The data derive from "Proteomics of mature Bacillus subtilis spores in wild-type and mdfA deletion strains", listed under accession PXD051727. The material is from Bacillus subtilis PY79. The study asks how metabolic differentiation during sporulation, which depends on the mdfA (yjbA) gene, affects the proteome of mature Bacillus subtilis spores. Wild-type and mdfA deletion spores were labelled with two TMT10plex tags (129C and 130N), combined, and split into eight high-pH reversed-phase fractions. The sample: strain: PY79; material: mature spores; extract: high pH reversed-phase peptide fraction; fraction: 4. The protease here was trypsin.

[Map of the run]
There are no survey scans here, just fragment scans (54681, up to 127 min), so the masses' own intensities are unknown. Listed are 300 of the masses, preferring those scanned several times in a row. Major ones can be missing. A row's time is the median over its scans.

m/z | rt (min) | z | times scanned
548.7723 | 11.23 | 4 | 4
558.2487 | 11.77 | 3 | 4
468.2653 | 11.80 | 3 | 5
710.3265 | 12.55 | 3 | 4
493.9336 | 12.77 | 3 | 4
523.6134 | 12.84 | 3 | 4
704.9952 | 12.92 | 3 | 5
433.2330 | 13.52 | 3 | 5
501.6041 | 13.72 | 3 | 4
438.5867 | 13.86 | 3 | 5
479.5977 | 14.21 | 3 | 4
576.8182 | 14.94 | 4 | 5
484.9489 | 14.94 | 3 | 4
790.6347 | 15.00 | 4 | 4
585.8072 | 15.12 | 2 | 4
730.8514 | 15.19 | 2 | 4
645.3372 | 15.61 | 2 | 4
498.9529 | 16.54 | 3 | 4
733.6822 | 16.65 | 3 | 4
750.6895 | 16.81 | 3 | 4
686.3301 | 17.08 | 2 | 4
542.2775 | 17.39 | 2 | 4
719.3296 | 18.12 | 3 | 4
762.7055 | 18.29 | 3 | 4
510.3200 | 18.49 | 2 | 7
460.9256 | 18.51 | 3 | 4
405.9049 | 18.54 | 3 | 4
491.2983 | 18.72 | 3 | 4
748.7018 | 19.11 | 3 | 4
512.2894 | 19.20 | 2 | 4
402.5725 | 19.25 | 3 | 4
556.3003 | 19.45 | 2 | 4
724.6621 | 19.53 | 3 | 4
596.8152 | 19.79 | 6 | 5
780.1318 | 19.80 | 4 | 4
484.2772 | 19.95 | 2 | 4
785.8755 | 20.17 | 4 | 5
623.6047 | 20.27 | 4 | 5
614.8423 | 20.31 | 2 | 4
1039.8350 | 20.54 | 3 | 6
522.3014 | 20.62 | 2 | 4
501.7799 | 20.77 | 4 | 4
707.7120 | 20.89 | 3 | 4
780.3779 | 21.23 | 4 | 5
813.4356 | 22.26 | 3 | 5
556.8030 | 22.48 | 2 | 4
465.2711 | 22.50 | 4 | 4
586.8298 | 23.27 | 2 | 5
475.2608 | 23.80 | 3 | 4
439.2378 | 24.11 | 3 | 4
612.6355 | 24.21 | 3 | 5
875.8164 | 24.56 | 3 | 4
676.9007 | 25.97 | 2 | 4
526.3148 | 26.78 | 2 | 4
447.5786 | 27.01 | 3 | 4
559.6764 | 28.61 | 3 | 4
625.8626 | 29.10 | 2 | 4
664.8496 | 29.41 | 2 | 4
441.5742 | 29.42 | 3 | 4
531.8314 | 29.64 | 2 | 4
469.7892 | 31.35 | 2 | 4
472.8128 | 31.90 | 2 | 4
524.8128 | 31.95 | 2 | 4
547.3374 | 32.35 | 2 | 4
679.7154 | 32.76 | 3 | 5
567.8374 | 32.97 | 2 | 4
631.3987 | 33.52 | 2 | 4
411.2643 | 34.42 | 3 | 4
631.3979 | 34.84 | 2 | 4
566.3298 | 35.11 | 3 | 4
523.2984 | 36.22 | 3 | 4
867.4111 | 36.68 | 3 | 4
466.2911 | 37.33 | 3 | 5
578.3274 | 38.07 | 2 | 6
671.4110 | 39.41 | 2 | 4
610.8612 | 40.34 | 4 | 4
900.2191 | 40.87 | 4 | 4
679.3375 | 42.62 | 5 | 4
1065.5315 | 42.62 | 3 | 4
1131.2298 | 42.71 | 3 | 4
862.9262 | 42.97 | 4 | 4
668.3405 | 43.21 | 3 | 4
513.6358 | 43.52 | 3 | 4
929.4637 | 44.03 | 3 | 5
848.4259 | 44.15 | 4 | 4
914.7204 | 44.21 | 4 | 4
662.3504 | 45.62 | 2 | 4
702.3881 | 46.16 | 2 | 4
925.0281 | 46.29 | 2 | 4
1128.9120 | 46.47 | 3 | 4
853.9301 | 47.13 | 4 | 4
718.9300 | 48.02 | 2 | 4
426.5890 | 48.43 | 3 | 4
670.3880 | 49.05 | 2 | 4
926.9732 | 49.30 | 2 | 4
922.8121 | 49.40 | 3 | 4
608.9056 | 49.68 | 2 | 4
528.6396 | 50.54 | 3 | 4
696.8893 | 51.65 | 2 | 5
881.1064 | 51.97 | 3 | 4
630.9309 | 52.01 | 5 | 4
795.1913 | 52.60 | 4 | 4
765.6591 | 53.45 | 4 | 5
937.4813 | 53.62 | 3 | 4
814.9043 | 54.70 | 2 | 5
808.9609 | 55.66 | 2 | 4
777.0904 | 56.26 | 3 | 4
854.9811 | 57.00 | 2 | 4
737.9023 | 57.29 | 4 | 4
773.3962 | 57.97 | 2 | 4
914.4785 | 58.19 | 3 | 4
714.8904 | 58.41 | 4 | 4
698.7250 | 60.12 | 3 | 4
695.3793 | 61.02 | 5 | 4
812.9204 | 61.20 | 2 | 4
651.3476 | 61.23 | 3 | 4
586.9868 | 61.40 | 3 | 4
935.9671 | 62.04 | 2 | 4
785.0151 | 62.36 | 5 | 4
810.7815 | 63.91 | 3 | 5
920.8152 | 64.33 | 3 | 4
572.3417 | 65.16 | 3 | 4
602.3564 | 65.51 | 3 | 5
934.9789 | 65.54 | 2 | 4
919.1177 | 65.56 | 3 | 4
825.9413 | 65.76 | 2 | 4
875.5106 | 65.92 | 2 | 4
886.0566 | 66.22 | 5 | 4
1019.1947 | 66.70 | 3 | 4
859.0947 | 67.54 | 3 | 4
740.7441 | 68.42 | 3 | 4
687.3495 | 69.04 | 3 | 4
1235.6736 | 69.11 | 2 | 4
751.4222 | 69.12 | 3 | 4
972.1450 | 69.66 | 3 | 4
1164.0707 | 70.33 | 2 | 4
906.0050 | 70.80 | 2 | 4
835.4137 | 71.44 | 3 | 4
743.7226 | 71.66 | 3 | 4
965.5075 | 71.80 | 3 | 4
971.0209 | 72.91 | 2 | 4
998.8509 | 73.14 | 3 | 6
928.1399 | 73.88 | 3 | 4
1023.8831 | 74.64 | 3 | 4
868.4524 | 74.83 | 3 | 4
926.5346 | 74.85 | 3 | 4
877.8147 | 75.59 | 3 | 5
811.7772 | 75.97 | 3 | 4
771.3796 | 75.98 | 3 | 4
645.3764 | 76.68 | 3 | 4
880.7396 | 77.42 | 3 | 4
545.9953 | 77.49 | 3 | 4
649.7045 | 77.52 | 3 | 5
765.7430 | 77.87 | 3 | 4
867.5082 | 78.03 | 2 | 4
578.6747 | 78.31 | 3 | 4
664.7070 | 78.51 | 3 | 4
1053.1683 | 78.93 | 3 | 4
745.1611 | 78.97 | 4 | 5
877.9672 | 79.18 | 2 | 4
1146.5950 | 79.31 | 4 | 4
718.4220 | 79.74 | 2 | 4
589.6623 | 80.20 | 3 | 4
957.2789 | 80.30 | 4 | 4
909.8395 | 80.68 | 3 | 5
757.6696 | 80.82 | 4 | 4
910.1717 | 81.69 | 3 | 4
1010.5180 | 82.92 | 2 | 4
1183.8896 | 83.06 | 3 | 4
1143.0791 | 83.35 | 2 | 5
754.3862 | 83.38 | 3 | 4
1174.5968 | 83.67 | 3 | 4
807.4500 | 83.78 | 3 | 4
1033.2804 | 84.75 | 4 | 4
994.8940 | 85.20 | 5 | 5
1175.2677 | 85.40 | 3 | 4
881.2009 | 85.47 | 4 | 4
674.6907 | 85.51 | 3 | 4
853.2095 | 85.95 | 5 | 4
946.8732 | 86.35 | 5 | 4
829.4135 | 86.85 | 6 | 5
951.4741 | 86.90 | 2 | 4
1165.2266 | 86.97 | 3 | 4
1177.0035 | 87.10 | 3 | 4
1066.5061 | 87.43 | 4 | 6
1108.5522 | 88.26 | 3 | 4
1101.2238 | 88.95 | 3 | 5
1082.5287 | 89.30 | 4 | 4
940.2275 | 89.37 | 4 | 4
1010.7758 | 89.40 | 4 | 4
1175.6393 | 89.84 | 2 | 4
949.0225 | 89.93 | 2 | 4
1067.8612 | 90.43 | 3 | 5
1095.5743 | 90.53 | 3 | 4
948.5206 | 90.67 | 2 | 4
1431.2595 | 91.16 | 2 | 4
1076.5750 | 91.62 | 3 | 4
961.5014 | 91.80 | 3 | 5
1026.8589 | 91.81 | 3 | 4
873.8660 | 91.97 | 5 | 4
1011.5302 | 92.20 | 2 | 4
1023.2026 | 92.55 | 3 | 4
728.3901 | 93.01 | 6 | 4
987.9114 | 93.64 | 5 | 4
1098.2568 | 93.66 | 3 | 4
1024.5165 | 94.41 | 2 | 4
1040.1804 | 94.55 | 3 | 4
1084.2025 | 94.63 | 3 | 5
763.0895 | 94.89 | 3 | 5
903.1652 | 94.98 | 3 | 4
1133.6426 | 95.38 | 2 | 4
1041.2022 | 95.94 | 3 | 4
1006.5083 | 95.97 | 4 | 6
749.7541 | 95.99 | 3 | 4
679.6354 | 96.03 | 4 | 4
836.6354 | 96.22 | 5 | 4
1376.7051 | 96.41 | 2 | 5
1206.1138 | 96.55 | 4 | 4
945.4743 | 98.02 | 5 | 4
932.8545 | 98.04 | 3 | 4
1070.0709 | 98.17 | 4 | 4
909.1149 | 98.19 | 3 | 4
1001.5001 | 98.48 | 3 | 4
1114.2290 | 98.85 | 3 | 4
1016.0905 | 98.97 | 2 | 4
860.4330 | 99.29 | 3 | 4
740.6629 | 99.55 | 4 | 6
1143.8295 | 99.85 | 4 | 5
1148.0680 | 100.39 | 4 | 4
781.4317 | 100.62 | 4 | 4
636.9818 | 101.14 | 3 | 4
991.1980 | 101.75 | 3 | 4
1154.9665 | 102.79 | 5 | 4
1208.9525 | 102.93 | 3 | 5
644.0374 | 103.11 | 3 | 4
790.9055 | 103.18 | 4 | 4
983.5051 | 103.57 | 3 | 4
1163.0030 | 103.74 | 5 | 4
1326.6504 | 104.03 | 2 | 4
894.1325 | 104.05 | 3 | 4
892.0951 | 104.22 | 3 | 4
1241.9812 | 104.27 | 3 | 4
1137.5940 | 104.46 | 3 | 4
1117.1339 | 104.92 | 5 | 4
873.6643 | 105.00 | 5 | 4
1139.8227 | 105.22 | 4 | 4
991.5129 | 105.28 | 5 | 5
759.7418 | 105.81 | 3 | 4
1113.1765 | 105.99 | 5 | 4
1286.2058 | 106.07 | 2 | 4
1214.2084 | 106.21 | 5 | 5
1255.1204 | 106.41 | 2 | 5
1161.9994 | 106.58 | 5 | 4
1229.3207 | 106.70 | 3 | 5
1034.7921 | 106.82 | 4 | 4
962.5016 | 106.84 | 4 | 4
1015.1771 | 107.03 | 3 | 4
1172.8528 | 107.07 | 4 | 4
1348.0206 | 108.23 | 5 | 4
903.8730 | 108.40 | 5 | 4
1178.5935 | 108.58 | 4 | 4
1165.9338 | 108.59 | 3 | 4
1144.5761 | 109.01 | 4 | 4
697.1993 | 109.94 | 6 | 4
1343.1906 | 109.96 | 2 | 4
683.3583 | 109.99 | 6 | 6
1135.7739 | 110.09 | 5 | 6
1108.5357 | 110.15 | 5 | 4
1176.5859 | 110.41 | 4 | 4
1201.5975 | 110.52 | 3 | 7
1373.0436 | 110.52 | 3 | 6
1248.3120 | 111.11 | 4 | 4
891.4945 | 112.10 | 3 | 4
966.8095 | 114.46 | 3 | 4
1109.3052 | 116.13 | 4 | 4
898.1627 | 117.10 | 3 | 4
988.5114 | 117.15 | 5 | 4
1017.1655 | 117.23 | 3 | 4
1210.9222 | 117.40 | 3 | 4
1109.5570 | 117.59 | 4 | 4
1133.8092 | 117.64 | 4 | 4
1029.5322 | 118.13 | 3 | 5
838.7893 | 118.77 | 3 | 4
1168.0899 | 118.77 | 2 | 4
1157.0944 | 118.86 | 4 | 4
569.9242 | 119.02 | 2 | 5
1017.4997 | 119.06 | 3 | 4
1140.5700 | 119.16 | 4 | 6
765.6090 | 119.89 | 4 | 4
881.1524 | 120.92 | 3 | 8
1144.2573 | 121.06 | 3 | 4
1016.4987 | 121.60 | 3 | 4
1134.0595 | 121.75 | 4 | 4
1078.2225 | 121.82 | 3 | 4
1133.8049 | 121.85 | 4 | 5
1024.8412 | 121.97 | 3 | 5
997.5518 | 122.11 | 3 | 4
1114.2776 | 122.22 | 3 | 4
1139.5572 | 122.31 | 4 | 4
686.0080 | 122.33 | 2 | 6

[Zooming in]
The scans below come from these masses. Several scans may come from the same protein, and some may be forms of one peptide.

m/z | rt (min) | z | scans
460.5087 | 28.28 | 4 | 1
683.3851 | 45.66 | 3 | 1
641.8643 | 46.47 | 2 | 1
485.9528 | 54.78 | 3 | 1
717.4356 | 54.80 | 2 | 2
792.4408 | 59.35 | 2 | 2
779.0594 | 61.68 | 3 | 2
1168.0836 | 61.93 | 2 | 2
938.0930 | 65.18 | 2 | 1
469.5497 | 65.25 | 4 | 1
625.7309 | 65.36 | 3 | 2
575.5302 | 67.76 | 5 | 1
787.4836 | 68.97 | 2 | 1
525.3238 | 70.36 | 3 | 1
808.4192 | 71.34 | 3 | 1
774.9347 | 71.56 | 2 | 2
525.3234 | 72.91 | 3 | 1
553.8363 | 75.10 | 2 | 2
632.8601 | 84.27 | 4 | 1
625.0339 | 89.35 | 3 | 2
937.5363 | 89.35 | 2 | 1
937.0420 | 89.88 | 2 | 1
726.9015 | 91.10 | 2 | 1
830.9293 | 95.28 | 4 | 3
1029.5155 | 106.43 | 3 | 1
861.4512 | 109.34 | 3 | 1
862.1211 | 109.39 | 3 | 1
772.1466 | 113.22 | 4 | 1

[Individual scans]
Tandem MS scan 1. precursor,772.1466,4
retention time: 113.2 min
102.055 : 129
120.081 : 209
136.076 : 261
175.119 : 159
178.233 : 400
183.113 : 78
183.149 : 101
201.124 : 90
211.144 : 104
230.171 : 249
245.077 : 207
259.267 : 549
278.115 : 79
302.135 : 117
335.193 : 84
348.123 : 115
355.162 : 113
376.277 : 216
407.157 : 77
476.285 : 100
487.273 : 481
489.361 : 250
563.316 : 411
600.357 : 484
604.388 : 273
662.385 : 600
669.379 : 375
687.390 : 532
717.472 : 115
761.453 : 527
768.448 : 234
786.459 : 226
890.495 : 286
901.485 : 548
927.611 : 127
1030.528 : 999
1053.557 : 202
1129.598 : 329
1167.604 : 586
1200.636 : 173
Assignment: (tmt)-GAEISVDEVAEM(ox)LNTINYEVVSTLSR isolated at M+1 (high)
Protein: Alanine racemase 2 (alr2, P94494)
Explained peaks: 102.055 (imm E) | 136.076 (imm Y) | 175.119 (y1+) | 183.113 (internal IS-H2O) | 201.124 (internal IS) | 230.171 (whole tag) | 245.077 (internal DE) | 278.115 (internal NY) | 302.135 (internal SVD) | 348.123 (internal AEM(ox)) | 407.157 (internal NYE) | 476.285 (y4+) | 487.273 (b3+) | 563.316 (y5+) | 600.357 (b4+) | 662.385 (y6+) | 669.379 (b5-H2O+) | 687.390 (b5+) | 761.453 (y7+) | 768.448 (b6-H2O+) | 786.459 (b6+) | 890.495 (y8+) | 901.485 (b7+) | 1030.528 (b8+) | 1053.557 (y9+) | 1129.598 (b9+) | 1167.604 (y10+) | 1200.636 (b10+)

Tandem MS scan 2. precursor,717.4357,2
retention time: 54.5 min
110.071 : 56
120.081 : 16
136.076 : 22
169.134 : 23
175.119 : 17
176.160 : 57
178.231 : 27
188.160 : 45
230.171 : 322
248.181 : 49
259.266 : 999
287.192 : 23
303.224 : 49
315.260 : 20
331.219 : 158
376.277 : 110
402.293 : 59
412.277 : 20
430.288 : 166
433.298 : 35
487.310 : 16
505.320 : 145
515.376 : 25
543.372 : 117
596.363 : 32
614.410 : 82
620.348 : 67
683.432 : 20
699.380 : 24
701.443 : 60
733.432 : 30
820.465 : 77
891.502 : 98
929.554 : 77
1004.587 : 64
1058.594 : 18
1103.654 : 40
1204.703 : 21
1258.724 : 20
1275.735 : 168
Assignment: (tmt)-TVIASLDEK(tmt) (very high)
Protein: Uncharacterized sugar epimerase YhfK (yhfK, O07609)
Explained peaks: 230.171 (whole tag) | 303.224 (a1+) | 331.219 (b1+) | 376.277 (y1+) | 402.293 (a2+) | 412.277 (b2-H2O+) | 430.288 (b2+) | 487.310 (y2-H2O+) | 505.320 (y2+) | 515.376 (a3+) | 543.372 (b3+) | 614.410 (b4+) | 620.348 (y3+) | 683.432 (b5-H2O+) | 701.443 (b5+) | 733.432 (y4+) | 820.465 (y5+) | 891.502 (y6+) | 929.554 (b7+) | 1004.587 (y7+) | 1058.594 (b8+) | 1103.654 (y8+)

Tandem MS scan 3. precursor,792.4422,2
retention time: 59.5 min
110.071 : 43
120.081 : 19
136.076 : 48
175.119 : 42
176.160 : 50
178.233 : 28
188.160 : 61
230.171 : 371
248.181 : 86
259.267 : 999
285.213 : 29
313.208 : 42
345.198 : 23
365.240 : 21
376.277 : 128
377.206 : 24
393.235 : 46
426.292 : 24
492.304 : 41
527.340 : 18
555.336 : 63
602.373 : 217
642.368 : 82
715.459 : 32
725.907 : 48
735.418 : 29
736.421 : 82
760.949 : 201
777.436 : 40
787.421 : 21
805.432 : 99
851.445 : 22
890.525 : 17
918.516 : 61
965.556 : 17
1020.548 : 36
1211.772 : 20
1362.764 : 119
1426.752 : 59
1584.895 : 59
Assignment: (tmt)-M(ox)LESYLPEK(tmt) (high)
Protein: Uncharacterized oxidoreductase YcsN (ycsN, P42972)
Explained peaks: 136.076 (imm Y) | 230.171 (whole tag) | 376.277 (y1+) | 377.206 (b1+) | 426.292 (b2-CH4SO+) | 555.336 (b3-CH4SO+) | 602.373 (y3+) | 642.368 (b4-CH4SO+) | 715.459 (y4+) | 805.432 (b5-CH4SO+) | 918.516 (b6-CH4SO+) | 965.556 (y6+)

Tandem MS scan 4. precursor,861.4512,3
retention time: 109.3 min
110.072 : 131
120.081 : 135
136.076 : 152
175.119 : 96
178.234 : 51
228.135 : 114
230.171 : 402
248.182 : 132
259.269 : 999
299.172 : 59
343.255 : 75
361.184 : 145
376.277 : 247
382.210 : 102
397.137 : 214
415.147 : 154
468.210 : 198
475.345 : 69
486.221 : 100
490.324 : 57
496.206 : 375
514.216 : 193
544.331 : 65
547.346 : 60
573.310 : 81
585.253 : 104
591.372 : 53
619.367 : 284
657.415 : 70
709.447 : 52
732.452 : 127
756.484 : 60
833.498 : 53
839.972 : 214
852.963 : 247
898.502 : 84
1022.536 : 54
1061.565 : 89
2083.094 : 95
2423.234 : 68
Assignment: (tmt)-LDDPLVTTGGEDFHFYAVK(tmt) (high)
Protein: Amidohydrolase AmhX (amhX, P54983)
Explained peaks: 110.072 (imm H) | 120.081 (imm F) | 136.076 (imm Y) | 230.171 (whole tag) | 343.255 (b1+) | 376.277 (y1+) | 475.345 (y2+) | 573.310 (b3+) | 709.447 (y4+)

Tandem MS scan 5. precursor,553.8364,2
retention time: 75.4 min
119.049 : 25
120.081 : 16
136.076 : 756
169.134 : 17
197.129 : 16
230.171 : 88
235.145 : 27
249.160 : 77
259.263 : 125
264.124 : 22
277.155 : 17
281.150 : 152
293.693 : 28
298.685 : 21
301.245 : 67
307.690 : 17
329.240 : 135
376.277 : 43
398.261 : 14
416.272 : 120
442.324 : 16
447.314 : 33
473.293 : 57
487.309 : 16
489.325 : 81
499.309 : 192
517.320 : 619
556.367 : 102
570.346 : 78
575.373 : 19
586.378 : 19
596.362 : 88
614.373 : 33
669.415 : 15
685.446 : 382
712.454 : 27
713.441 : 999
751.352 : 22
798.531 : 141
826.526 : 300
Assignment: (tmt)-VSTPVLYV (very high)
Protein: Alanine racemase 2 (alr2, P94494)
Explained peaks: 136.076 (imm Y) | 169.134 (internal PV-CO) | 197.129 (internal PV) | 230.171 (whole tag) | 249.160 (internal LY-CO) | 277.155 (internal LY) | 281.150 (y2+) | 301.245 (a1+) | 329.240 (b1+) | 398.261 (b2-H2O+) | 416.272 (b2+) | 489.325 (a3+) | 499.309 (b3-H2O+) | 517.320 (b3+) | 586.378 (a4+) | 596.362 (b4-H2O+) | 614.373 (b4+) | 685.446 (a5+) | 713.441 (b5+) | 798.531 (a6+) | 826.526 (b6+)

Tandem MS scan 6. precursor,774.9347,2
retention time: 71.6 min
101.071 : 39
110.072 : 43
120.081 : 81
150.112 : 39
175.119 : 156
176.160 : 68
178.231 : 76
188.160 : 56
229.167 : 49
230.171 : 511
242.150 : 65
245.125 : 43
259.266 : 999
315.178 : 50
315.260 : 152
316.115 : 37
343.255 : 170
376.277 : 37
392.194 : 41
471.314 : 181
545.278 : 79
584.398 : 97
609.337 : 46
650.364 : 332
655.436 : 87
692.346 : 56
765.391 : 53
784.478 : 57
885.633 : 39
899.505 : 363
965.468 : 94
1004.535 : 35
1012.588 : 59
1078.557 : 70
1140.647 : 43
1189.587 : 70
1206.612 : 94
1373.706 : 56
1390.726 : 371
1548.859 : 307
Assignment: (tmt)-IQLAEDLQFSR (very high)
Protein: Uncharacterized oxidoreductase YcsN (ycsN, P42972)
Explained peaks: 101.071 (imm Q) | 120.081 (imm F) | 175.119 (y1+) | 230.171 (whole tag) | 242.150 (internal QL) | 245.125 (y2-NH3+) | 315.260 (a1+) | 316.115 (internal AED) | 343.255 (b1+) | 392.194 (y3-NH3+) | 471.314 (b2+) | 584.398 (b3+) | 650.364 (y5+) | 655.436 (b4+) | 765.391 (y6+) | 784.478 (b5+) | 899.505 (b6+) | 965.468 (y8+) | 1012.588 (b7+) | 1078.557 (y9+) | 1140.647 (b8+) | 1189.587 (y10-NH3+) | 1206.612 (y10+) | 1548.859 (precursor+)

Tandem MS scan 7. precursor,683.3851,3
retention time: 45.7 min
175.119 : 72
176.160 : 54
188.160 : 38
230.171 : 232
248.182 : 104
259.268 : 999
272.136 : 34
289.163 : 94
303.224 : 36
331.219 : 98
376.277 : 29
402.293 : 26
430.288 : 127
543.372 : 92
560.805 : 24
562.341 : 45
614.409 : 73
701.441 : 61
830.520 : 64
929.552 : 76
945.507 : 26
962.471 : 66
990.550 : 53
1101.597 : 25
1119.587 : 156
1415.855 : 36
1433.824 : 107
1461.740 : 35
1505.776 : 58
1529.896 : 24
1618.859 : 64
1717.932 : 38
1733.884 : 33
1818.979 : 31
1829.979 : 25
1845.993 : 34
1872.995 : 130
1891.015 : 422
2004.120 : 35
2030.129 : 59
Against scan 2, the neutral mass is about 614.28 Da heavier. The peaks in common include scan 2's b1+, b2+, b3+, b4+, b5+ and b7+. Shifted by that mass: scan 2's y1+ to 990.550 (y6+ here), y6+ to 1505.776 (y11+ here), y7+ to 1618.859 (y12+ here), y8+ to 1717.932 (y13+ here).
Assignment: (tmt)-TVIASLDEK(tmt)NTENR (very high)
Protein: Uncharacterized sugar epimerase YhfK (yhfK, O07609)
Explained peaks: 175.119 (y1+) | 230.171 (whole tag) | 272.136 (y2-NH3+) | 289.163 (y2+) | 303.224 (a1+) | 331.219 (b1+) | 402.293 (a2+) | 430.288 (b2+) | 543.372 (b3+) | 614.409 (b4+) | 701.441 (b5+) | 929.552 (b7+) | 990.550 (y6+) | 1101.597 (y7-H2O+) | 1415.855 (b9+) | 1505.776 (y11+) | 1529.896 (b10+) | 1618.859 (y12+) | 1717.932 (y13+)

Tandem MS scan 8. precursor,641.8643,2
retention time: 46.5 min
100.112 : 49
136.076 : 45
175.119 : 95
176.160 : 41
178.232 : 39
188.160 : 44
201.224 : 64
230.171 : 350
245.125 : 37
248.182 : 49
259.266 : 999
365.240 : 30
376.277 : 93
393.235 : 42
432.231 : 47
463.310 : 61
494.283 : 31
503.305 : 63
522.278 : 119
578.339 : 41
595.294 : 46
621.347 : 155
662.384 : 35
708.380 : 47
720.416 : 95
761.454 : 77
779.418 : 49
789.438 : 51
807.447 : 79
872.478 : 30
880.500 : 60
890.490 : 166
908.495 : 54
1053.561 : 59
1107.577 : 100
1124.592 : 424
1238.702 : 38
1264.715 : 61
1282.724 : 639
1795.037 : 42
Assignment: (tmt)-YEVVSTLSR (very high)
Protein: Alanine racemase 2 (alr2, P94494)
Explained peaks: 136.076 (imm Y) | 175.119 (y1+) | 230.171 (whole tag) | 245.125 (y2-NH3+) | 365.240 (a1+) | 393.235 (b1+) | 494.283 (a2+) | 522.278 (b2+) | 621.347 (b3+) | 662.384 (y6+) | 720.416 (b4+) | 761.454 (y7+) | 789.438 (b5-H2O+) | 807.447 (b5+) | 872.478 (y8-H2O+) | 880.500 (a6+) | 890.490 (y8+) | 908.495 (b6+) | 1282.724 (precursor+)

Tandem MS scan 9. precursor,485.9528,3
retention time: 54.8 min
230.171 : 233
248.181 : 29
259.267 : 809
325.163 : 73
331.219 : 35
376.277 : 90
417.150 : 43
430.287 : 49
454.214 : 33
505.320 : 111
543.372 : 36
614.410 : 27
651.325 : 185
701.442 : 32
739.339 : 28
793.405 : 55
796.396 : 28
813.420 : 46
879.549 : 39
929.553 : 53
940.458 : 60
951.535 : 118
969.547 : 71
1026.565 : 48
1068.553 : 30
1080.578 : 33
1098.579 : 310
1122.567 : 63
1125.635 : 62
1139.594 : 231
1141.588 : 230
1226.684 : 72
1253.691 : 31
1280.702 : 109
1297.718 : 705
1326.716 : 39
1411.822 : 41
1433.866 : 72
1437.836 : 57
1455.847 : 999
Assignment: (tmt)-TVIASLDEK(tmt) with a sodium ion in place of a proton (+21.982 Da); the site is not settled (low)
Protein: Uncharacterized sugar epimerase YhfK (yhfK, O07609), if the peptide is right
Explained peaks: 230.171 (whole tag) | 331.219 (b1+) | 376.277 (y1+) | 430.287 (b2+) | 505.320 (y2+) | 543.372 (b3+) | 614.410 (b4+) | 701.442 (b5+) | 951.535 (b7+) | 1026.565 (y7+) | 1080.578 (b8+) | 1125.635 (y8+) | 1455.847 (precursor+)

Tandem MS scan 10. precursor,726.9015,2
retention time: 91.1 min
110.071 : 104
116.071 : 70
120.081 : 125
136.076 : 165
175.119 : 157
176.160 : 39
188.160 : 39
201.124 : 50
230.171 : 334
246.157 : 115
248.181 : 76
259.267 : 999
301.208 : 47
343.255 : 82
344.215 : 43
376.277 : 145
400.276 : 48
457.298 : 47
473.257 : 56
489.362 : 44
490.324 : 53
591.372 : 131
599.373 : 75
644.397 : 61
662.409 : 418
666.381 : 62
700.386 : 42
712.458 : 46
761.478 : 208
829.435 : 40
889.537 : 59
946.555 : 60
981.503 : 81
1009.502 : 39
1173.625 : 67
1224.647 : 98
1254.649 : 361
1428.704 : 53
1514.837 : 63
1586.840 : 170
Assignment: (tmt)-IFTAVQGYDIP (very high)
Protein: Uncharacterized oxidoreductase YcsN (ycsN, P42972)
Explained peaks: 116.071 (y1+) | 120.081 (imm F) | 136.076 (imm Y) | 230.171 (whole tag) | 343.255 (b1+) | 490.324 (b2+) | 591.372 (b3+) | 644.397 (b4-H2O+) | 662.409 (b4+) | 761.478 (b5+) | 889.537 (b6+) | 946.555 (b7+) | 1224.647 (b9+)

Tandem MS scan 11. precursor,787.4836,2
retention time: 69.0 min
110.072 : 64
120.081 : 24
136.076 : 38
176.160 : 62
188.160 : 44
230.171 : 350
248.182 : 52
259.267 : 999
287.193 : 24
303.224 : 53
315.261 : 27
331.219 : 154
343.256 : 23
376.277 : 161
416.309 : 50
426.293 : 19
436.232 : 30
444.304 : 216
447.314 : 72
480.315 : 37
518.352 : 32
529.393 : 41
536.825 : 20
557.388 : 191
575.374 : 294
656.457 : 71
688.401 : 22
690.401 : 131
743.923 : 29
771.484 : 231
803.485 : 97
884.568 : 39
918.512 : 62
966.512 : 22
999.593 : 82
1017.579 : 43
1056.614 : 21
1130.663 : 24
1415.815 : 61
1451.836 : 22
Assignment: (tmt)-TLLVDLDGAAK(tmt) (very high)
Protein: Uncharacterized sugar epimerase YhfK (yhfK, O07609)
Explained peaks: 230.171 (whole tag) | 303.224 (a1+) | 331.219 (b1+) | 376.277 (y1+) | 416.309 (a2+) | 426.293 (b2-H2O+) | 444.304 (b2+) | 447.314 (y2+) | 518.352 (y3+) | 529.393 (a3+) | 557.388 (b3+) | 575.374 (y4+) | 656.457 (b4+) | 690.401 (y5+) | 771.484 (b5+) | 803.485 (y6+) | 884.568 (b6+) | 918.512 (y7+) | 999.593 (b7+) | 1017.579 (y8+) | 1056.614 (b8+) | 1130.663 (y9+)

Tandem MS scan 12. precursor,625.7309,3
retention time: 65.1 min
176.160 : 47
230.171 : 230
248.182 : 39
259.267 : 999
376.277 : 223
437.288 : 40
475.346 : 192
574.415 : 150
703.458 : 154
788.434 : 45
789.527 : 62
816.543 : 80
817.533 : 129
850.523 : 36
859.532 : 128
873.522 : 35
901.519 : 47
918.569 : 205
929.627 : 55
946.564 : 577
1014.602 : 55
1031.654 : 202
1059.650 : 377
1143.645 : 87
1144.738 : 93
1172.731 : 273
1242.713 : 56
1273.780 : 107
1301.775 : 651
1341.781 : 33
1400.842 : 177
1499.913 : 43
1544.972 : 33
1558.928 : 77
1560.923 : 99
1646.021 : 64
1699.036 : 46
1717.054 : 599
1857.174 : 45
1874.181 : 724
Assignment: (tmt)-TK(tmt)EELLEVVK(tmt) (very high)
Protein: Alanine racemase 2 (alr2, P94494)
Explained peaks: 230.171 (whole tag) | 376.277 (y1+) | 475.346 (y2+) | 574.415 (y3+) | 703.458 (y4+) | 789.527 (a3+) | 816.543 (y5+) | 918.569 (a4+) | 929.627 (y6+) | 946.564 (b4+) | 1031.654 (a5+) | 1059.650 (b5+) | 1144.738 (a6+) | 1172.731 (b6+) | 1273.780 (a7+) | 1301.775 (b7+) | 1400.842 (b8+) | 1499.913 (b9+) | 1544.972 (y9+)

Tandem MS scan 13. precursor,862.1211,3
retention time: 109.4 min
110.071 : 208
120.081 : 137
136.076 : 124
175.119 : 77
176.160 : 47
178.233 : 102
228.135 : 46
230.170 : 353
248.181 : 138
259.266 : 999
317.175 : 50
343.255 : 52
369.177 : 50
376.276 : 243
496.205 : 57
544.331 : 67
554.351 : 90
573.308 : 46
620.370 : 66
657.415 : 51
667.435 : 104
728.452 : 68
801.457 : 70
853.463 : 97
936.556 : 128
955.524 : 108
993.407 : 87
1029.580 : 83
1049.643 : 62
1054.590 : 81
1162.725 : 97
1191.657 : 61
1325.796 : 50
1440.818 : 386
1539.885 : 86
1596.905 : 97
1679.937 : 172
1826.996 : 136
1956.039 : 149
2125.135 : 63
Assignment: (tmt)-LDDPLVTTGGEDFHFYAVK(tmt) isolated at M+2 (very low) or (tmt)-LMK(tmt)DEYGNQSMVVDEVLR (very low)
More than one peptide fits the precursor and some of the fragments.
Protein: Amidohydrolase AmhX (amhX, P54983), if the peptide is right
Explained peaks under the best match: 110.071 (imm H) | 120.081 (imm F) | 136.076 (imm Y) | 230.170 (whole tag) | 343.255 (b1+) | 376.276 (y1+) | 573.308 (b3+)

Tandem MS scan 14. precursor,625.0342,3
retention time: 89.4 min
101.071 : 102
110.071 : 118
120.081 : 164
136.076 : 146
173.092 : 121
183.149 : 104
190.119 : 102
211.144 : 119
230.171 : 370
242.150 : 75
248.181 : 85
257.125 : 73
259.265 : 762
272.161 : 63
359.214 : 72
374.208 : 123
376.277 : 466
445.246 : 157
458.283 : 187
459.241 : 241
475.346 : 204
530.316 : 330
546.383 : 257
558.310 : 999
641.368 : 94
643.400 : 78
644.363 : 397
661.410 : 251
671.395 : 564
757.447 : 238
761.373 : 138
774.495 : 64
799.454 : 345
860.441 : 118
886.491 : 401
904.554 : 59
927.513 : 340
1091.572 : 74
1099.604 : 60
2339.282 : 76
Assignment: (tmt)-EVWIEVNLDAVK(tmt) (very high)
Protein: Alanine racemase 2 (alr2, P94494)
Explained peaks: 230.171 (whole tag) | 359.214 (b1+) | 376.277 (y1+) | 458.283 (b2+) | 475.346 (y2+) | 546.383 (y3+) | 643.400 (y4-H2O+) | 644.363 (b3+) | 661.410 (y4+) | 757.447 (b4+) | 774.495 (y5+) | 886.491 (b5+) | 1099.604 (b7+)

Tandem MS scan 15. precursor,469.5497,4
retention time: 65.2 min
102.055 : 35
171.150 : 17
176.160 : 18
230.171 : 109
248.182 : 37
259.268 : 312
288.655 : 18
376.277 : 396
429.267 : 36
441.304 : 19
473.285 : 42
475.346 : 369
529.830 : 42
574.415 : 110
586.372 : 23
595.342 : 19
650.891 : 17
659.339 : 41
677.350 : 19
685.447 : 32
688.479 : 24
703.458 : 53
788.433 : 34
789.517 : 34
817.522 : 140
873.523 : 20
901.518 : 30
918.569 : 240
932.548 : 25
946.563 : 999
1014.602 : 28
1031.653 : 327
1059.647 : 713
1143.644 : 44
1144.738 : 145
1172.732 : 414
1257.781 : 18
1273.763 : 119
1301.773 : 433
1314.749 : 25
Same neutral mass as scan 12, in a different charge state and at about the same time. Shared peaks include that scan's b4+, b5+, b6+, b7+, y1+, y2+, y3+ and y4+.
Assignment: (tmt)-TK(tmt)EELLEVVK(tmt) (very high)
Protein: Alanine racemase 2 (alr2, P94494)
Explained peaks: 102.055 (imm E) | 230.171 (whole tag) | 376.277 (y1+) | 475.346 (y2+) | 574.415 (y3+) | 685.447 (y4-H2O+) | 688.479 (b2+) | 703.458 (y4+) | 817.522 (b3+) | 918.569 (a4+) | 946.563 (b4+) | 1031.653 (a5+) | 1059.647 (b5+) | 1144.738 (a6+) | 1172.732 (b6+) | 1301.773 (b7+)

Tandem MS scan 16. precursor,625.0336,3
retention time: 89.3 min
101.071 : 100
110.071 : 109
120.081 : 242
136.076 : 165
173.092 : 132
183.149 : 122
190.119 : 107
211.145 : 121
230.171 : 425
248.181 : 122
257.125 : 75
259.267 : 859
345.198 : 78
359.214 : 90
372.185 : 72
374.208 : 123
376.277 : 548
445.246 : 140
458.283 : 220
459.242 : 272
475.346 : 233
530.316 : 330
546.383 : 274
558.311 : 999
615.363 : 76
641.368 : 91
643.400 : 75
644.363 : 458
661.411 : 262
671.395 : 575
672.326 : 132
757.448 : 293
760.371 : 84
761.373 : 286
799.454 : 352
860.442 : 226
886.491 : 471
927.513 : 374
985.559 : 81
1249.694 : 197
The same precursor as scan 14 and at about the same time. The peaks in common include scan 14's b2+, b3+, b4+, b5+, y1+, y2+, y3+ and y4+.
Assignment: (tmt)-EVWIEVNLDAVK(tmt) (very high)
Protein: Alanine racemase 2 (alr2, P94494)
Explained peaks: 230.171 (whole tag) | 359.214 (b1+) | 376.277 (y1+) | 458.283 (b2+) | 475.346 (y2+) | 546.383 (y3+) | 643.400 (y4-H2O+) | 644.363 (b3+) | 661.411 (y4+) | 757.448 (b4+) | 886.491 (b5+) | 985.559 (b6+)

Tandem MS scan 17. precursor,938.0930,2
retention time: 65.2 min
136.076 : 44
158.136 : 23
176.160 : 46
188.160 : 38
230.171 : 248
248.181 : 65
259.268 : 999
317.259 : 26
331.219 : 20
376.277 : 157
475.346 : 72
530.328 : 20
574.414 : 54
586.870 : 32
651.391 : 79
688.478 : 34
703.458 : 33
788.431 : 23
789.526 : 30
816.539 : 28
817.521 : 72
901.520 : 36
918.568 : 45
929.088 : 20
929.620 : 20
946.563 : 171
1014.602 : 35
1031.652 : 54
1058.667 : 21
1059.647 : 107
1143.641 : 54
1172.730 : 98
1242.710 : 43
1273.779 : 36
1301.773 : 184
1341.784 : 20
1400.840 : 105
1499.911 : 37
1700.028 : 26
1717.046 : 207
Same neutral mass as scan 12, in a different charge state and at about the same time. Recurring here: scan 12's b8+, b9+, y1+, y2+, y3+, y4+, y5+ and y6+.
Assignment: (tmt)-TK(tmt)EELLEVVK(tmt) (very high)
Protein: Alanine racemase 2 (alr2, P94494)
Explained peaks: 230.171 (whole tag) | 331.219 (b1+) | 376.277 (y1+) | 475.346 (y2+) | 530.328 (b5++) | 574.414 (y3+) | 586.870 (b6++) | 651.391 (b7++) | 688.478 (b2+) | 703.458 (y4+) | 789.526 (a3+) | 816.539 (y5+) | 817.521 (b3+) | 918.568 (a4+) | 929.088 (precursor-H2O++) | 929.620 (y6+) | 946.563 (b4+) | 1031.652 (a5+) | 1058.667 (y7+) | 1059.647 (b5+) | 1172.730 (b6+) | 1273.779 (a7+) | 1301.773 (b7+) | 1400.840 (b8+) | 1499.911 (b9+)

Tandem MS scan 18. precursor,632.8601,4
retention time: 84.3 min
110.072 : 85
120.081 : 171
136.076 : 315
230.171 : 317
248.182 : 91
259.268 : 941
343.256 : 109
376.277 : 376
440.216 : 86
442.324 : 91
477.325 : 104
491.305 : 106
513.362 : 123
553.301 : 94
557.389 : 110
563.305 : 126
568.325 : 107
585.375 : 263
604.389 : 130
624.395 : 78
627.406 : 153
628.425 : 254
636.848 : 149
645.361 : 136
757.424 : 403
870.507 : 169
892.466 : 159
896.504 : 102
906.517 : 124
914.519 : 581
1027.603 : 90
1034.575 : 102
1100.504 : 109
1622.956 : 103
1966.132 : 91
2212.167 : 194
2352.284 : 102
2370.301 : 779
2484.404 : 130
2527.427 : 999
Assignment: (tmt)-AFDLTEGDTPIAEALK(tmt)K(tmt) and a sodium ion in place of a proton (+21.982 Da), position not fixed by the fragments (low)
Protein: Uncharacterized sugar epimerase YhfK (yhfK, O07609), if the peptide is right
Explained peaks: 120.081 (imm F) | 230.171 (whole tag) | 376.277 (y1+) | 563.305 (b3+) | 1100.504 (b8+) | 1622.956 (y11+) | 1966.132 (y14+)

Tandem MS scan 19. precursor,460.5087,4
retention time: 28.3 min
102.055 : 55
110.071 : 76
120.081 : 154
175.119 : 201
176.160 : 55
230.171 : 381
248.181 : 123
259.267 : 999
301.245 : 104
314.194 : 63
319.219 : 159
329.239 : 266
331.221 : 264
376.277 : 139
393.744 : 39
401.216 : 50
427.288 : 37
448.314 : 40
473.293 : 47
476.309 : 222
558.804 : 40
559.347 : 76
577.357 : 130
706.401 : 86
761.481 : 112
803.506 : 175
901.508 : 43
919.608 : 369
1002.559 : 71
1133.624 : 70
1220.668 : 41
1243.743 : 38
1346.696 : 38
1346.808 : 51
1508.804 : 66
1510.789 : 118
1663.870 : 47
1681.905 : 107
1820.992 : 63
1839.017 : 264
Assignment: (tmt)-VFTENTDK(tmt)DRR (very high)
Protein: Uncharacterized oxidoreductase YcsN (ycsN, P42972)
Explained peaks: 102.055 (imm E) | 120.081 (imm F) | 175.119 (y1+) | 230.171 (whole tag) | 301.245 (a1+) | 314.194 (y2-NH3+) | 329.239 (b1+) | 331.221 (y2+) | 393.744 (y4-NH3++) | 448.314 (a2+) | 473.293 (internal DK(tmt)) | 476.309 (b2+) | 558.804 (y7-NH3++) | 559.347 (b3-H2O+) | 577.357 (b3+) | 706.401 (b4+) | 803.506 (y4+) | 901.508 (y5-NH3+) | 1002.559 (y6-NH3+) | 1133.624 (y7+) | 1346.696 (y9-NH3+) | 1508.804 (b9+) | 1510.789 (y10+) | 1839.017 (precursor+)

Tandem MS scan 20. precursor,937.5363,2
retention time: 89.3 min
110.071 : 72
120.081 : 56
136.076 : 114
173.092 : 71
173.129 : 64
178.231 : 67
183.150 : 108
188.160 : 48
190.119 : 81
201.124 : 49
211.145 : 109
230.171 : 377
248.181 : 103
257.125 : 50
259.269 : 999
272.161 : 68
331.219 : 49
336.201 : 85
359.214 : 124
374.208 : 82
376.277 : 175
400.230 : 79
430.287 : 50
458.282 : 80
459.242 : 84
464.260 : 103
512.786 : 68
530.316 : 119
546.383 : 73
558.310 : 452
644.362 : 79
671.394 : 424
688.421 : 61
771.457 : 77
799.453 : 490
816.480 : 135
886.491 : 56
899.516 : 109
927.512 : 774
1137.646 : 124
Assignment: (tmt)-EVWIEVN(deam)LDAVK(tmt) (low)
Protein: Alanine racemase 2 (alr2, P94494), if the peptide is right
Explained peaks: 230.171 (whole tag) | 331.219 (a1+) | 359.214 (b1+) | 376.277 (y1+) | 430.287 (a2+) | 458.282 (b2+) | 546.383 (y3+) | 644.362 (b3+) | 886.491 (b5+)

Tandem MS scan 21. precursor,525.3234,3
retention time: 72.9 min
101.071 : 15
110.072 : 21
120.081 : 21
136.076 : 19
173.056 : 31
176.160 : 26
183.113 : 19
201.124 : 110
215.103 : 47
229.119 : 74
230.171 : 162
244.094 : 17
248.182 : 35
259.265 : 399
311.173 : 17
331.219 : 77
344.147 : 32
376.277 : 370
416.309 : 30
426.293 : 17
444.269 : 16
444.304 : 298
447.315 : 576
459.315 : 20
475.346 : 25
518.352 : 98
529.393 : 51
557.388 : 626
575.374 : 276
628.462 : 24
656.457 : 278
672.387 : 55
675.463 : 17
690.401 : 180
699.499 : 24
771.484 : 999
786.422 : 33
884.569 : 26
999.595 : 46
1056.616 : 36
Same neutral mass as scan 11, at another charge, but 4 min later. Recurring here: scan 11's b6+, b7+, b8+, y1+, y2+, y3+, y4+ and y5+.
Assignment: (tmt)-TLLVDLDGAAK(tmt) (very high)
Protein: Uncharacterized sugar epimerase YhfK (yhfK, O07609)
Explained peaks: 173.056 (internal DG) | 201.124 (internal DL-CO) | 215.103 (internal VD) | 229.119 (internal DL) | 230.171 (whole tag) | 244.094 (internal DGA) | 331.219 (b1+) | 344.147 (internal DLD) | 376.277 (y1+) | 416.309 (a2+) | 426.293 (b2-H2O+) | 444.304 (b2+) | 447.315 (y2+) | 518.352 (y3+) | 529.393 (a3+) | 557.388 (b3+) | 575.374 (y4+) | 628.462 (a4+) | 656.457 (b4+) | 672.387 (y5-H2O+) | 690.401 (y5+) | 771.484 (b5+) | 884.569 (b6+) | 999.595 (b7+) | 1056.616 (b8+)

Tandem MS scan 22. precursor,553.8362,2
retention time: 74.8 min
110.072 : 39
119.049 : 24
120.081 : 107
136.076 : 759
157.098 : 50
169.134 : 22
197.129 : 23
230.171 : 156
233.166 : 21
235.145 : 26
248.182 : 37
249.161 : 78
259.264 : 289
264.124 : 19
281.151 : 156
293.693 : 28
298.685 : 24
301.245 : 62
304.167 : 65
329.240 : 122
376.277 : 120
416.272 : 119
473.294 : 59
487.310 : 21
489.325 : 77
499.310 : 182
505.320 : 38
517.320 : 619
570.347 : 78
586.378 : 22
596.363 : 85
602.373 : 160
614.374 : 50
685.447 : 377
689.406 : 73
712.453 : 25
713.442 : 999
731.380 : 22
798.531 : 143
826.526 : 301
The same precursor as scan 5. Recurring here: scan 5's b1+, b2+, b3+, b4+, b5+, b6+ and y2+.
Assignment: (tmt)-VSTPVLYV (very high)
Protein: Alanine racemase 2 (alr2, P94494)
Explained peaks: 136.076 (imm Y) | 169.134 (internal PV-CO) | 197.129 (internal PV) | 230.171 (whole tag) | 281.151 (y2+) | 301.245 (a1+) | 329.240 (b1+) | 416.272 (b2+) | 489.325 (a3+) | 499.310 (b3-H2O+) | 517.320 (b3+) | 586.378 (a4+) | 596.363 (b4-H2O+) | 614.374 (b4+) | 685.447 (a5+) | 713.442 (b5+) | 798.531 (a6+) | 826.526 (b6+)

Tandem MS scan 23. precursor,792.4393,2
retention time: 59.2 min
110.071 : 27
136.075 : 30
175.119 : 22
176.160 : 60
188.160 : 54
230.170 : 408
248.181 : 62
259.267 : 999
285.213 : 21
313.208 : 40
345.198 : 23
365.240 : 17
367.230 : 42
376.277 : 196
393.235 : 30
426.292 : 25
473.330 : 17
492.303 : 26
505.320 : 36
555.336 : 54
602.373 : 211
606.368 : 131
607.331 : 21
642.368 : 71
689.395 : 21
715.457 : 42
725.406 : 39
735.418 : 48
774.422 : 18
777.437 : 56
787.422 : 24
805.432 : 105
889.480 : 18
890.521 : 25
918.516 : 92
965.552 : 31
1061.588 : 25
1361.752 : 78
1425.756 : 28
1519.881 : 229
The same precursor as scan 3 and at about the same time. Recurring here: that scan's y1+, y3+, y4+ and y6+.
Assignment: (tmt)-M(ox)LESYLPEK(tmt) (very high)
Protein: Uncharacterized oxidoreductase YcsN (ycsN, P42972)
Explained peaks: 136.075 (imm Y) | 230.170 (whole tag) | 376.277 (y1+) | 426.292 (b2-CH4SO+) | 505.320 (y2+) | 555.336 (b3-CH4SO+) | 602.373 (y3+) | 642.368 (b4-CH4SO+) | 715.457 (y4+) | 805.432 (b5-CH4SO+) | 918.516 (b6-CH4SO+) | 965.552 (y6+)

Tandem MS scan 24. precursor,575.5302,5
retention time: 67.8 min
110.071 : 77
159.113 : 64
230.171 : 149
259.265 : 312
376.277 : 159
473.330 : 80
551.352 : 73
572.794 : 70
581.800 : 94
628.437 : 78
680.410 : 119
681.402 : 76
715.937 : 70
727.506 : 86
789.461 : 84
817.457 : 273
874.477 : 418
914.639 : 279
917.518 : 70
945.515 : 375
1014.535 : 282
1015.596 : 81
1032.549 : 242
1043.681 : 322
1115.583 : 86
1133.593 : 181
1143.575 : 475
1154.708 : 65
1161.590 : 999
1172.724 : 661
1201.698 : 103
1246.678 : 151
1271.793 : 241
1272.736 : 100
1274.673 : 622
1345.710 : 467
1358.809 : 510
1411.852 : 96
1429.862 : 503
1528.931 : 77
Assignment: (tmt)-HALEHGASELAVASVEEGIVLRK(tmt) (very high)
Protein: Alanine racemase 2 (alr2, P94494)
Explained peaks: 110.071 (imm H) | 230.171 (whole tag) | 376.277 (y1+) | 551.352 (b3+) | 628.437 (y3-NH3+) | 727.506 (y4-NH3+) | 789.461 (a5+) | 817.457 (b5+) | 874.477 (b6+) | 914.639 (y6+) | 917.518 (a7+) | 945.515 (b7+) | 1014.535 (b8-H2O+) | 1032.549 (b8+) | 1043.681 (y7+) | 1133.593 (a9+) | 1143.575 (b9-H2O+) | 1154.708 (y8-H2O+) | 1161.590 (b9+) | 1172.724 (y8+) | 1246.678 (a10+) | 1271.793 (y9+) | 1274.673 (b10+) | 1345.710 (b11+) | 1411.852 (y11-H2O+) | 1429.862 (y11+) | 1528.931 (y12+)

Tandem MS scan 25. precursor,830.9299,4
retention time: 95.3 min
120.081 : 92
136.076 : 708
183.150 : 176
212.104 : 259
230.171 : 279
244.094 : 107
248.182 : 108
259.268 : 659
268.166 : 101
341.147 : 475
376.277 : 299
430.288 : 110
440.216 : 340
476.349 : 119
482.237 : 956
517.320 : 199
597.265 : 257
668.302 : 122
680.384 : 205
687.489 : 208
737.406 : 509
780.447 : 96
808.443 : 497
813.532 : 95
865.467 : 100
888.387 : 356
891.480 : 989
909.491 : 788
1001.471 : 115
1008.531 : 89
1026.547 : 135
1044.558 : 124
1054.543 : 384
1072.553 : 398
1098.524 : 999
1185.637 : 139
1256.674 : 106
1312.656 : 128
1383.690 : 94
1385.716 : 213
Assignment: (tmt)-TVSYGATYIAEPNEVIATLPIGYADGYSR (very high)
Protein: Alanine racemase 2 (alr2, P94494)
Explained peaks: 136.076 (imm Y) | 212.104 (internal PN) | 230.171 (whole tag) | 244.094 (internal NE) | 268.166 (internal PIG) | 341.147 (internal EPN) | 430.288 (b2+) | 440.216 (internal PNEV) | 482.237 (y4+) | 517.320 (b3+) | 597.265 (y5+) | 668.302 (y6+) | 680.384 (b4+) | 737.406 (b5+) | 780.447 (a6+) | 808.443 (b6+) | 888.387 (y8+) | 891.480 (b7-H2O+) | 909.491 (b7+) | 1001.471 (y9+) | 1044.558 (a8+) | 1054.543 (b8-H2O+) | 1072.553 (b8+) | 1098.524 (y10+) | 1185.637 (b9+) | 1256.674 (b10+) | 1312.656 (y12+) | 1383.690 (y13+) | 1385.716 (b11+)

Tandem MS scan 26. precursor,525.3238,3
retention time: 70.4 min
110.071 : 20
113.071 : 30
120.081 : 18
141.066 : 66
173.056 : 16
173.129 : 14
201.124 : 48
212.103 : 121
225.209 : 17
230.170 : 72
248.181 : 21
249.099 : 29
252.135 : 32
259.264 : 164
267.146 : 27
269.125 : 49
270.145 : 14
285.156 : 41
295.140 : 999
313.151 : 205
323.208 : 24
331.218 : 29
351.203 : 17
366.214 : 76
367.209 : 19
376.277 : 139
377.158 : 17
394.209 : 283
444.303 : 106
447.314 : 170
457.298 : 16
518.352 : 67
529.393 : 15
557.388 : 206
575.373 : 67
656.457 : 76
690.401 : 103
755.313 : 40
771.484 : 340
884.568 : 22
Same precursor as scan 21, but 3 min earlier. Recurring here: scan 21's b4+, b5+, b6+, y1+, y2+, y3+, y4+ and y5+.
Assignment: (tmt)-TLLVDLDGAAK(tmt) (very high)
Protein: Uncharacterized sugar epimerase YhfK (yhfK, O07609)
Explained peaks: 230.170 (whole tag) | 331.218 (b1+) | 376.277 (y1+) | 444.303 (b2+) | 447.314 (y2+) | 518.352 (y3+) | 529.393 (a3+) | 557.388 (b3+) | 575.373 (y4+) | 656.457 (b4+) | 690.401 (y5+) | 771.484 (b5+) | 884.568 (b6+)

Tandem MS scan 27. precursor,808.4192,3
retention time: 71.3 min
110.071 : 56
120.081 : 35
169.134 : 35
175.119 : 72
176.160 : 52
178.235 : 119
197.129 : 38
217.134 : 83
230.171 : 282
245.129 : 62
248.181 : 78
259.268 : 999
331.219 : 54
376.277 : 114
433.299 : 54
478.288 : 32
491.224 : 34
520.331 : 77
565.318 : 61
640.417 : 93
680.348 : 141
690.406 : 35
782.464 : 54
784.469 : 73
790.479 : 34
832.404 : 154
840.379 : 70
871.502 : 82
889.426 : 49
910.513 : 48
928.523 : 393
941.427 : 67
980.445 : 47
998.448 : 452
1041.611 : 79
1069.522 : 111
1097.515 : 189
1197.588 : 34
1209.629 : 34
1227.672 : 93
Assignment: (tmt)-TFSDC(cam)TGVVGEIGSGSPVVAVR (very high)
Protein: Amidohydrolase AmhX (amhX, P54983)
Explained peaks: 120.081 (imm F) | 169.134 (internal PV-CO) | 175.119 (y1+) | 197.129 (internal PV) | 230.171 (whole tag) | 331.219 (b1+) | 478.288 (b2+) | 565.318 (b3+) | 640.417 (y6+) | 680.348 (b4+) | 784.469 (y8+) | 840.379 (b5+) | 871.502 (y9+) | 910.513 (y10-H2O+) | 928.523 (y10+) | 941.427 (b6+) | 980.445 (b7-H2O+) | 998.448 (b7+) | 1041.611 (y11+) | 1069.522 (a8+) | 1097.515 (b8+) | 1227.672 (y13+)

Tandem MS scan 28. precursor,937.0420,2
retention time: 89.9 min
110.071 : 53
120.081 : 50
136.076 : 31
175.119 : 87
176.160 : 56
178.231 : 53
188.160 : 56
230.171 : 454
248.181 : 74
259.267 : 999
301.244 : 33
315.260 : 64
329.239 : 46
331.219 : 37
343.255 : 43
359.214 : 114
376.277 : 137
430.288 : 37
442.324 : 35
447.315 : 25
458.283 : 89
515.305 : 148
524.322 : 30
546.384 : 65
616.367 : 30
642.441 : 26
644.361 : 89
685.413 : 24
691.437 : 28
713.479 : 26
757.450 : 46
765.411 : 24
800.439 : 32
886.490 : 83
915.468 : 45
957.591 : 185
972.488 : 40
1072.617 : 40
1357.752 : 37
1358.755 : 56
Same neutral mass as scan 16, at another charge. Shared peaks include that scan's b1+, b2+, b3+, b4+, b5+, y1+ and y3+.
Assignment: (tmt)-EVWIEVNLDAVK(tmt) (very high)
Protein: Alanine racemase 2 (alr2, P94494)
Explained peaks: 230.171 (whole tag) | 331.219 (a1+) | 359.214 (b1+) | 376.277 (y1+) | 430.288 (a2+) | 458.283 (b2+) | 546.384 (y3+) | 616.367 (a3+) | 644.361 (b3+) | 757.450 (b4+) | 886.490 (b5+)

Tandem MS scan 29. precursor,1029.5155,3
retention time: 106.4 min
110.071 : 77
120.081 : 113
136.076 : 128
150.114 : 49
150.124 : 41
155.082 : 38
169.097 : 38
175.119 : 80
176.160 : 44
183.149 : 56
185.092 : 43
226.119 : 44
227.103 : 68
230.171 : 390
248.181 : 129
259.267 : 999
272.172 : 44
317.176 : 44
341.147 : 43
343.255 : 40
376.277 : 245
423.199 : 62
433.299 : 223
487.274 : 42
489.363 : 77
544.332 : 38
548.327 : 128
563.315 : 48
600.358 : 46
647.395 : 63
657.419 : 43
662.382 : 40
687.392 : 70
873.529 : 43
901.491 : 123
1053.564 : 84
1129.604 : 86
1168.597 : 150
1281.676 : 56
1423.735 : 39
Assignment: (tmt)-GAEISVDEVAEM(ox)LN(deam)TIN(deam)YEVVSTLSR (low) or (tmt)-GAEISVDEVAEM(ox)LNTIN(deam)YEVVSTLSR isolated at M+1 (very low)
A deamidated peptide is hard to tell from a heavier isotope of the unmodified one.
Protein: Alanine racemase 2 (alr2, P94494)
Explained peaks under the best match: 136.076 (imm Y) | 175.119 (y1+) | 230.171 (whole tag) | 487.274 (b3+) | 563.315 (y5+) | 600.358 (b4+) | 662.382 (y6+) | 687.392 (b5+) | 901.491 (b7+) | 1053.564 (y9+) | 1129.604 (b9+) | 1168.597 (y10+) | 1281.676 (y11+)

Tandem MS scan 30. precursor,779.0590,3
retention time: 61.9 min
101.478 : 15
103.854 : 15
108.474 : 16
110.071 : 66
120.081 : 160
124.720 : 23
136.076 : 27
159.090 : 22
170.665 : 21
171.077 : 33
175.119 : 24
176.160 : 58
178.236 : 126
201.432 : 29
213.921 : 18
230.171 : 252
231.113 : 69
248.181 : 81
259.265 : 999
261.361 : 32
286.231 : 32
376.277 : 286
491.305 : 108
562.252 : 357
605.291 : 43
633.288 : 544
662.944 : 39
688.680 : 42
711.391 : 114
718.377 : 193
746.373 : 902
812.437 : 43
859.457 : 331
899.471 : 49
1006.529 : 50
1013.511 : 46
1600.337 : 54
Assignment: (tmt)-GC(cam)DAIIFTAGSGGSTGYDK(tmt) (very high)
Protein: Uncharacterized sugar epimerase YhfK (yhfK, O07609)
Explained peaks: 120.081 (imm F) | 136.076 (imm Y) | 230.171 (whole tag) | 376.277 (y1+) | 491.305 (y2+) | 562.252 (b3+) | 605.291 (a4+) | 633.288 (b4+) | 711.391 (y4+) | 718.377 (a5+) | 746.373 (b5+) | 812.437 (y5+) | 859.457 (b6+) | 899.471 (y6+) | 1006.529 (b7+) | 1013.511 (y8+)

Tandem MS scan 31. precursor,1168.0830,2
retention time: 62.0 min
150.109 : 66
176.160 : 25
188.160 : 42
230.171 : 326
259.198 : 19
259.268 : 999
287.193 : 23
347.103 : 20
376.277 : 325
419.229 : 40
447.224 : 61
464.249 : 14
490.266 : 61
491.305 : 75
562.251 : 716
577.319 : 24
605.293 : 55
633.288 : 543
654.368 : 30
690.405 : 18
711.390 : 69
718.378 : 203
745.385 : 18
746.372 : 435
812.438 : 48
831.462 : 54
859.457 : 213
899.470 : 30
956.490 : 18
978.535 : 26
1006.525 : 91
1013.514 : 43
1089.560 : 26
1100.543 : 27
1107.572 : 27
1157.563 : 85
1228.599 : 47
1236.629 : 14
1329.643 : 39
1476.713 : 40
Same neutral mass as scan 30, in a different charge state and at about the same time. Recurring here: scan 30's b6+, b7+, y1+, y2+, y4+, y5+, y6+ and y8+.
Assignment: (tmt)-GC(cam)DAIIFTAGSGGSTGYDK(tmt) (very high)
Protein: Uncharacterized sugar epimerase YhfK (yhfK, O07609)
Explained peaks: 230.171 (whole tag) | 259.198 (a1+) | 287.193 (b1+) | 347.103 (internal C(cam)DA) | 376.277 (y1+) | 419.229 (a2+) | 447.224 (b2+) | 491.305 (y2+) | 562.251 (b3+) | 605.293 (a4+) | 633.288 (b4+) | 654.368 (y3+) | 711.390 (y4+) | 718.378 (a5+) | 746.372 (b5+) | 812.438 (y5+) | 831.462 (a6+) | 859.457 (b6+) | 899.470 (y6+) | 956.490 (y7+) | 978.535 (a7+) | 1006.525 (b7+) | 1013.514 (y8+) | 1089.560 (b8-H2O+) | 1100.543 (y9+) | 1107.572 (b8+) | 1157.563 (y10+) | 1228.599 (y11+) | 1329.643 (y12+) | 1476.713 (y13+)

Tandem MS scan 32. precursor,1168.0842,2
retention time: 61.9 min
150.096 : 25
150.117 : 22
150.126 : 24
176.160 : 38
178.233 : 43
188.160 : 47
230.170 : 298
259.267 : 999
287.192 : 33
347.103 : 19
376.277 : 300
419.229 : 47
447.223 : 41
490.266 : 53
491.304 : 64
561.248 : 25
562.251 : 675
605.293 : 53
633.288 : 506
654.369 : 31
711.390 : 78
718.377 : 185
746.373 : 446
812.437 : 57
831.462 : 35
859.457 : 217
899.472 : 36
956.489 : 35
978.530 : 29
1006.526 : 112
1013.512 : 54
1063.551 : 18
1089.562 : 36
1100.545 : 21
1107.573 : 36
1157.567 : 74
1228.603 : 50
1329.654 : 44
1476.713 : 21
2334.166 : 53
The same neutral mass as scan 30, at another charge and at about the same time. Shared peaks include scan 30's b6+, b7+, y1+, y2+, y4+, y5+, y6+ and y8+.
Assignment: (tmt)-GC(cam)DAIIFTAGSGGSTGYDK(tmt) (very high)
Protein: Uncharacterized sugar epimerase YhfK (yhfK, O07609)
Explained peaks: 230.170 (whole tag) | 287.192 (b1+) | 347.103 (internal C(cam)DA) | 376.277 (y1+) | 419.229 (a2+) | 447.223 (b2+) | 491.304 (y2+) | 562.251 (b3+) | 605.293 (a4+) | 633.288 (b4+) | 654.369 (y3+) | 711.390 (y4+) | 718.377 (a5+) | 746.373 (b5+) | 812.437 (y5+) | 831.462 (a6+) | 859.457 (b6+) | 899.472 (y6+) | 956.489 (y7+) | 978.530 (a7+) | 1006.526 (b7+) | 1013.512 (y8+) | 1089.562 (b8-H2O+) | 1100.545 (y9+) | 1107.573 (b8+) | 1157.567 (y10+) | 1228.603 (y11+) | 1329.654 (y12+) | 1476.713 (y13+)

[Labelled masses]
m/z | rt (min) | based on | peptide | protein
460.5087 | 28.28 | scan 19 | (tmt)-VFTENTDK(tmt)DRR | ycsN
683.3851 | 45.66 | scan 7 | (tmt)-TVIASLDEK(tmt)NTENR | yhfK
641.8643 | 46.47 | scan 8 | (tmt)-YEVVSTLSR | alr2
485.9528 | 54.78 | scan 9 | (tmt)-TVIASLDEK(tmt), carrying a sodium ion in place of a proton (+21.982 Da) at an undetermined site (only a guess) | yhfK, if the peptide is right
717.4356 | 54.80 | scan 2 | (tmt)-TVIASLDEK(tmt) | yhfK
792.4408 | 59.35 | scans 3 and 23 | (tmt)-M(ox)LESYLPEK(tmt) | ycsN
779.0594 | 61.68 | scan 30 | (tmt)-GC(cam)DAIIFTAGSGGSTGYDK(tmt) | yhfK
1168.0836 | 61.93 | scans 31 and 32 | (tmt)-GC(cam)DAIIFTAGSGGSTGYDK(tmt) | yhfK
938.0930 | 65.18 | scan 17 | (tmt)-TK(tmt)EELLEVVK(tmt) | alr2
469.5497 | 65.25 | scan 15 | (tmt)-TK(tmt)EELLEVVK(tmt) | alr2
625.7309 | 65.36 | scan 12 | (tmt)-TK(tmt)EELLEVVK(tmt) | alr2
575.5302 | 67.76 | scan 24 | (tmt)-HALEHGASELAVASVEEGIVLRK(tmt) | alr2
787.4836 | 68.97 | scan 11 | (tmt)-TLLVDLDGAAK(tmt) | yhfK
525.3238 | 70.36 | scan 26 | (tmt)-TLLVDLDGAAK(tmt) | yhfK
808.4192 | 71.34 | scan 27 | (tmt)-TFSDC(cam)TGVVGEIGSGSPVVAVR | amhX
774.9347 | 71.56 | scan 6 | (tmt)-IQLAEDLQFSR | ycsN
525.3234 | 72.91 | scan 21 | (tmt)-TLLVDLDGAAK(tmt) | yhfK
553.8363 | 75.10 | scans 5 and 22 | (tmt)-VSTPVLYV | alr2
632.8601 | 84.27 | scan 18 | (tmt)-AFDLTEGDTPIAEALK(tmt)K(tmt) plus a sodium ion in place of a proton (+21.982 Da), site not determined (only a guess) | yhfK, if the peptide is right
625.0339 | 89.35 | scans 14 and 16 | (tmt)-EVWIEVNLDAVK(tmt) | alr2
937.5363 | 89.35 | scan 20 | (tmt)-EVWIEVN(deam)LDAVK(tmt) (only a guess) | alr2, if the peptide is right
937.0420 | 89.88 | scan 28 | (tmt)-EVWIEVNLDAVK(tmt) | alr2
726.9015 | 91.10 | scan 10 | (tmt)-IFTAVQGYDIP | ycsN
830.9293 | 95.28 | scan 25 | (tmt)-TVSYGATYIAEPNEVIATLPIGYADGYSR | alr2
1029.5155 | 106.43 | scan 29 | (tmt)-GAEISVDEVAEM(ox)LN(deam)TIN(deam)YEVVSTLSR (uncertain) | alr2
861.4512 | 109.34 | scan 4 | (tmt)-LDDPLVTTGGEDFHFYAVK(tmt) | amhX
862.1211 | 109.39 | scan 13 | (tmt)-LDDPLVTTGGEDFHFYAVK(tmt) isolated at M+2 (only a guess) | amhX, if the peptide is right
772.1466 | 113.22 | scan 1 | (tmt)-GAEISVDEVAEM(ox)LNTINYEVVSTLSR isolated at M+1 | alr2

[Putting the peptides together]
- Scans 1, 5, 8, 12, 14, 15, 16, 17, 22, 24, 25, 28 and 29: 7 peptides of Alanine racemase 2 (alr2, P94494). These scans cover residues 7-18, 53-75, 144-153, 269-297, 347-372 and 387-394 of its 394 residues. Scan 20 may belong here too.
- Scans 2, 7, 11, 21, 26, 30, 31 and 32: 4 peptides of Uncharacterized sugar epimerase YhfK (yhfK, O07609). These scans cover residues 66-95 and 183-196 of its 214 residues. Scans 9 and 18 may belong here too.
- Scans 3, 6, 10, 19 and 23: 4 peptides of Uncharacterized oxidoreductase YcsN (ycsN, P42972). These scans cover residues 4-14, 167-175, 217-227 and 290-300 of its 300 residues.
- Scans 4 and 27: 2 peptides of Amidohydrolase AmhX (amhX, P54983). These scans cover residues 49-70 and 307-325 of its 383 residues. Scan 13 may belong here too.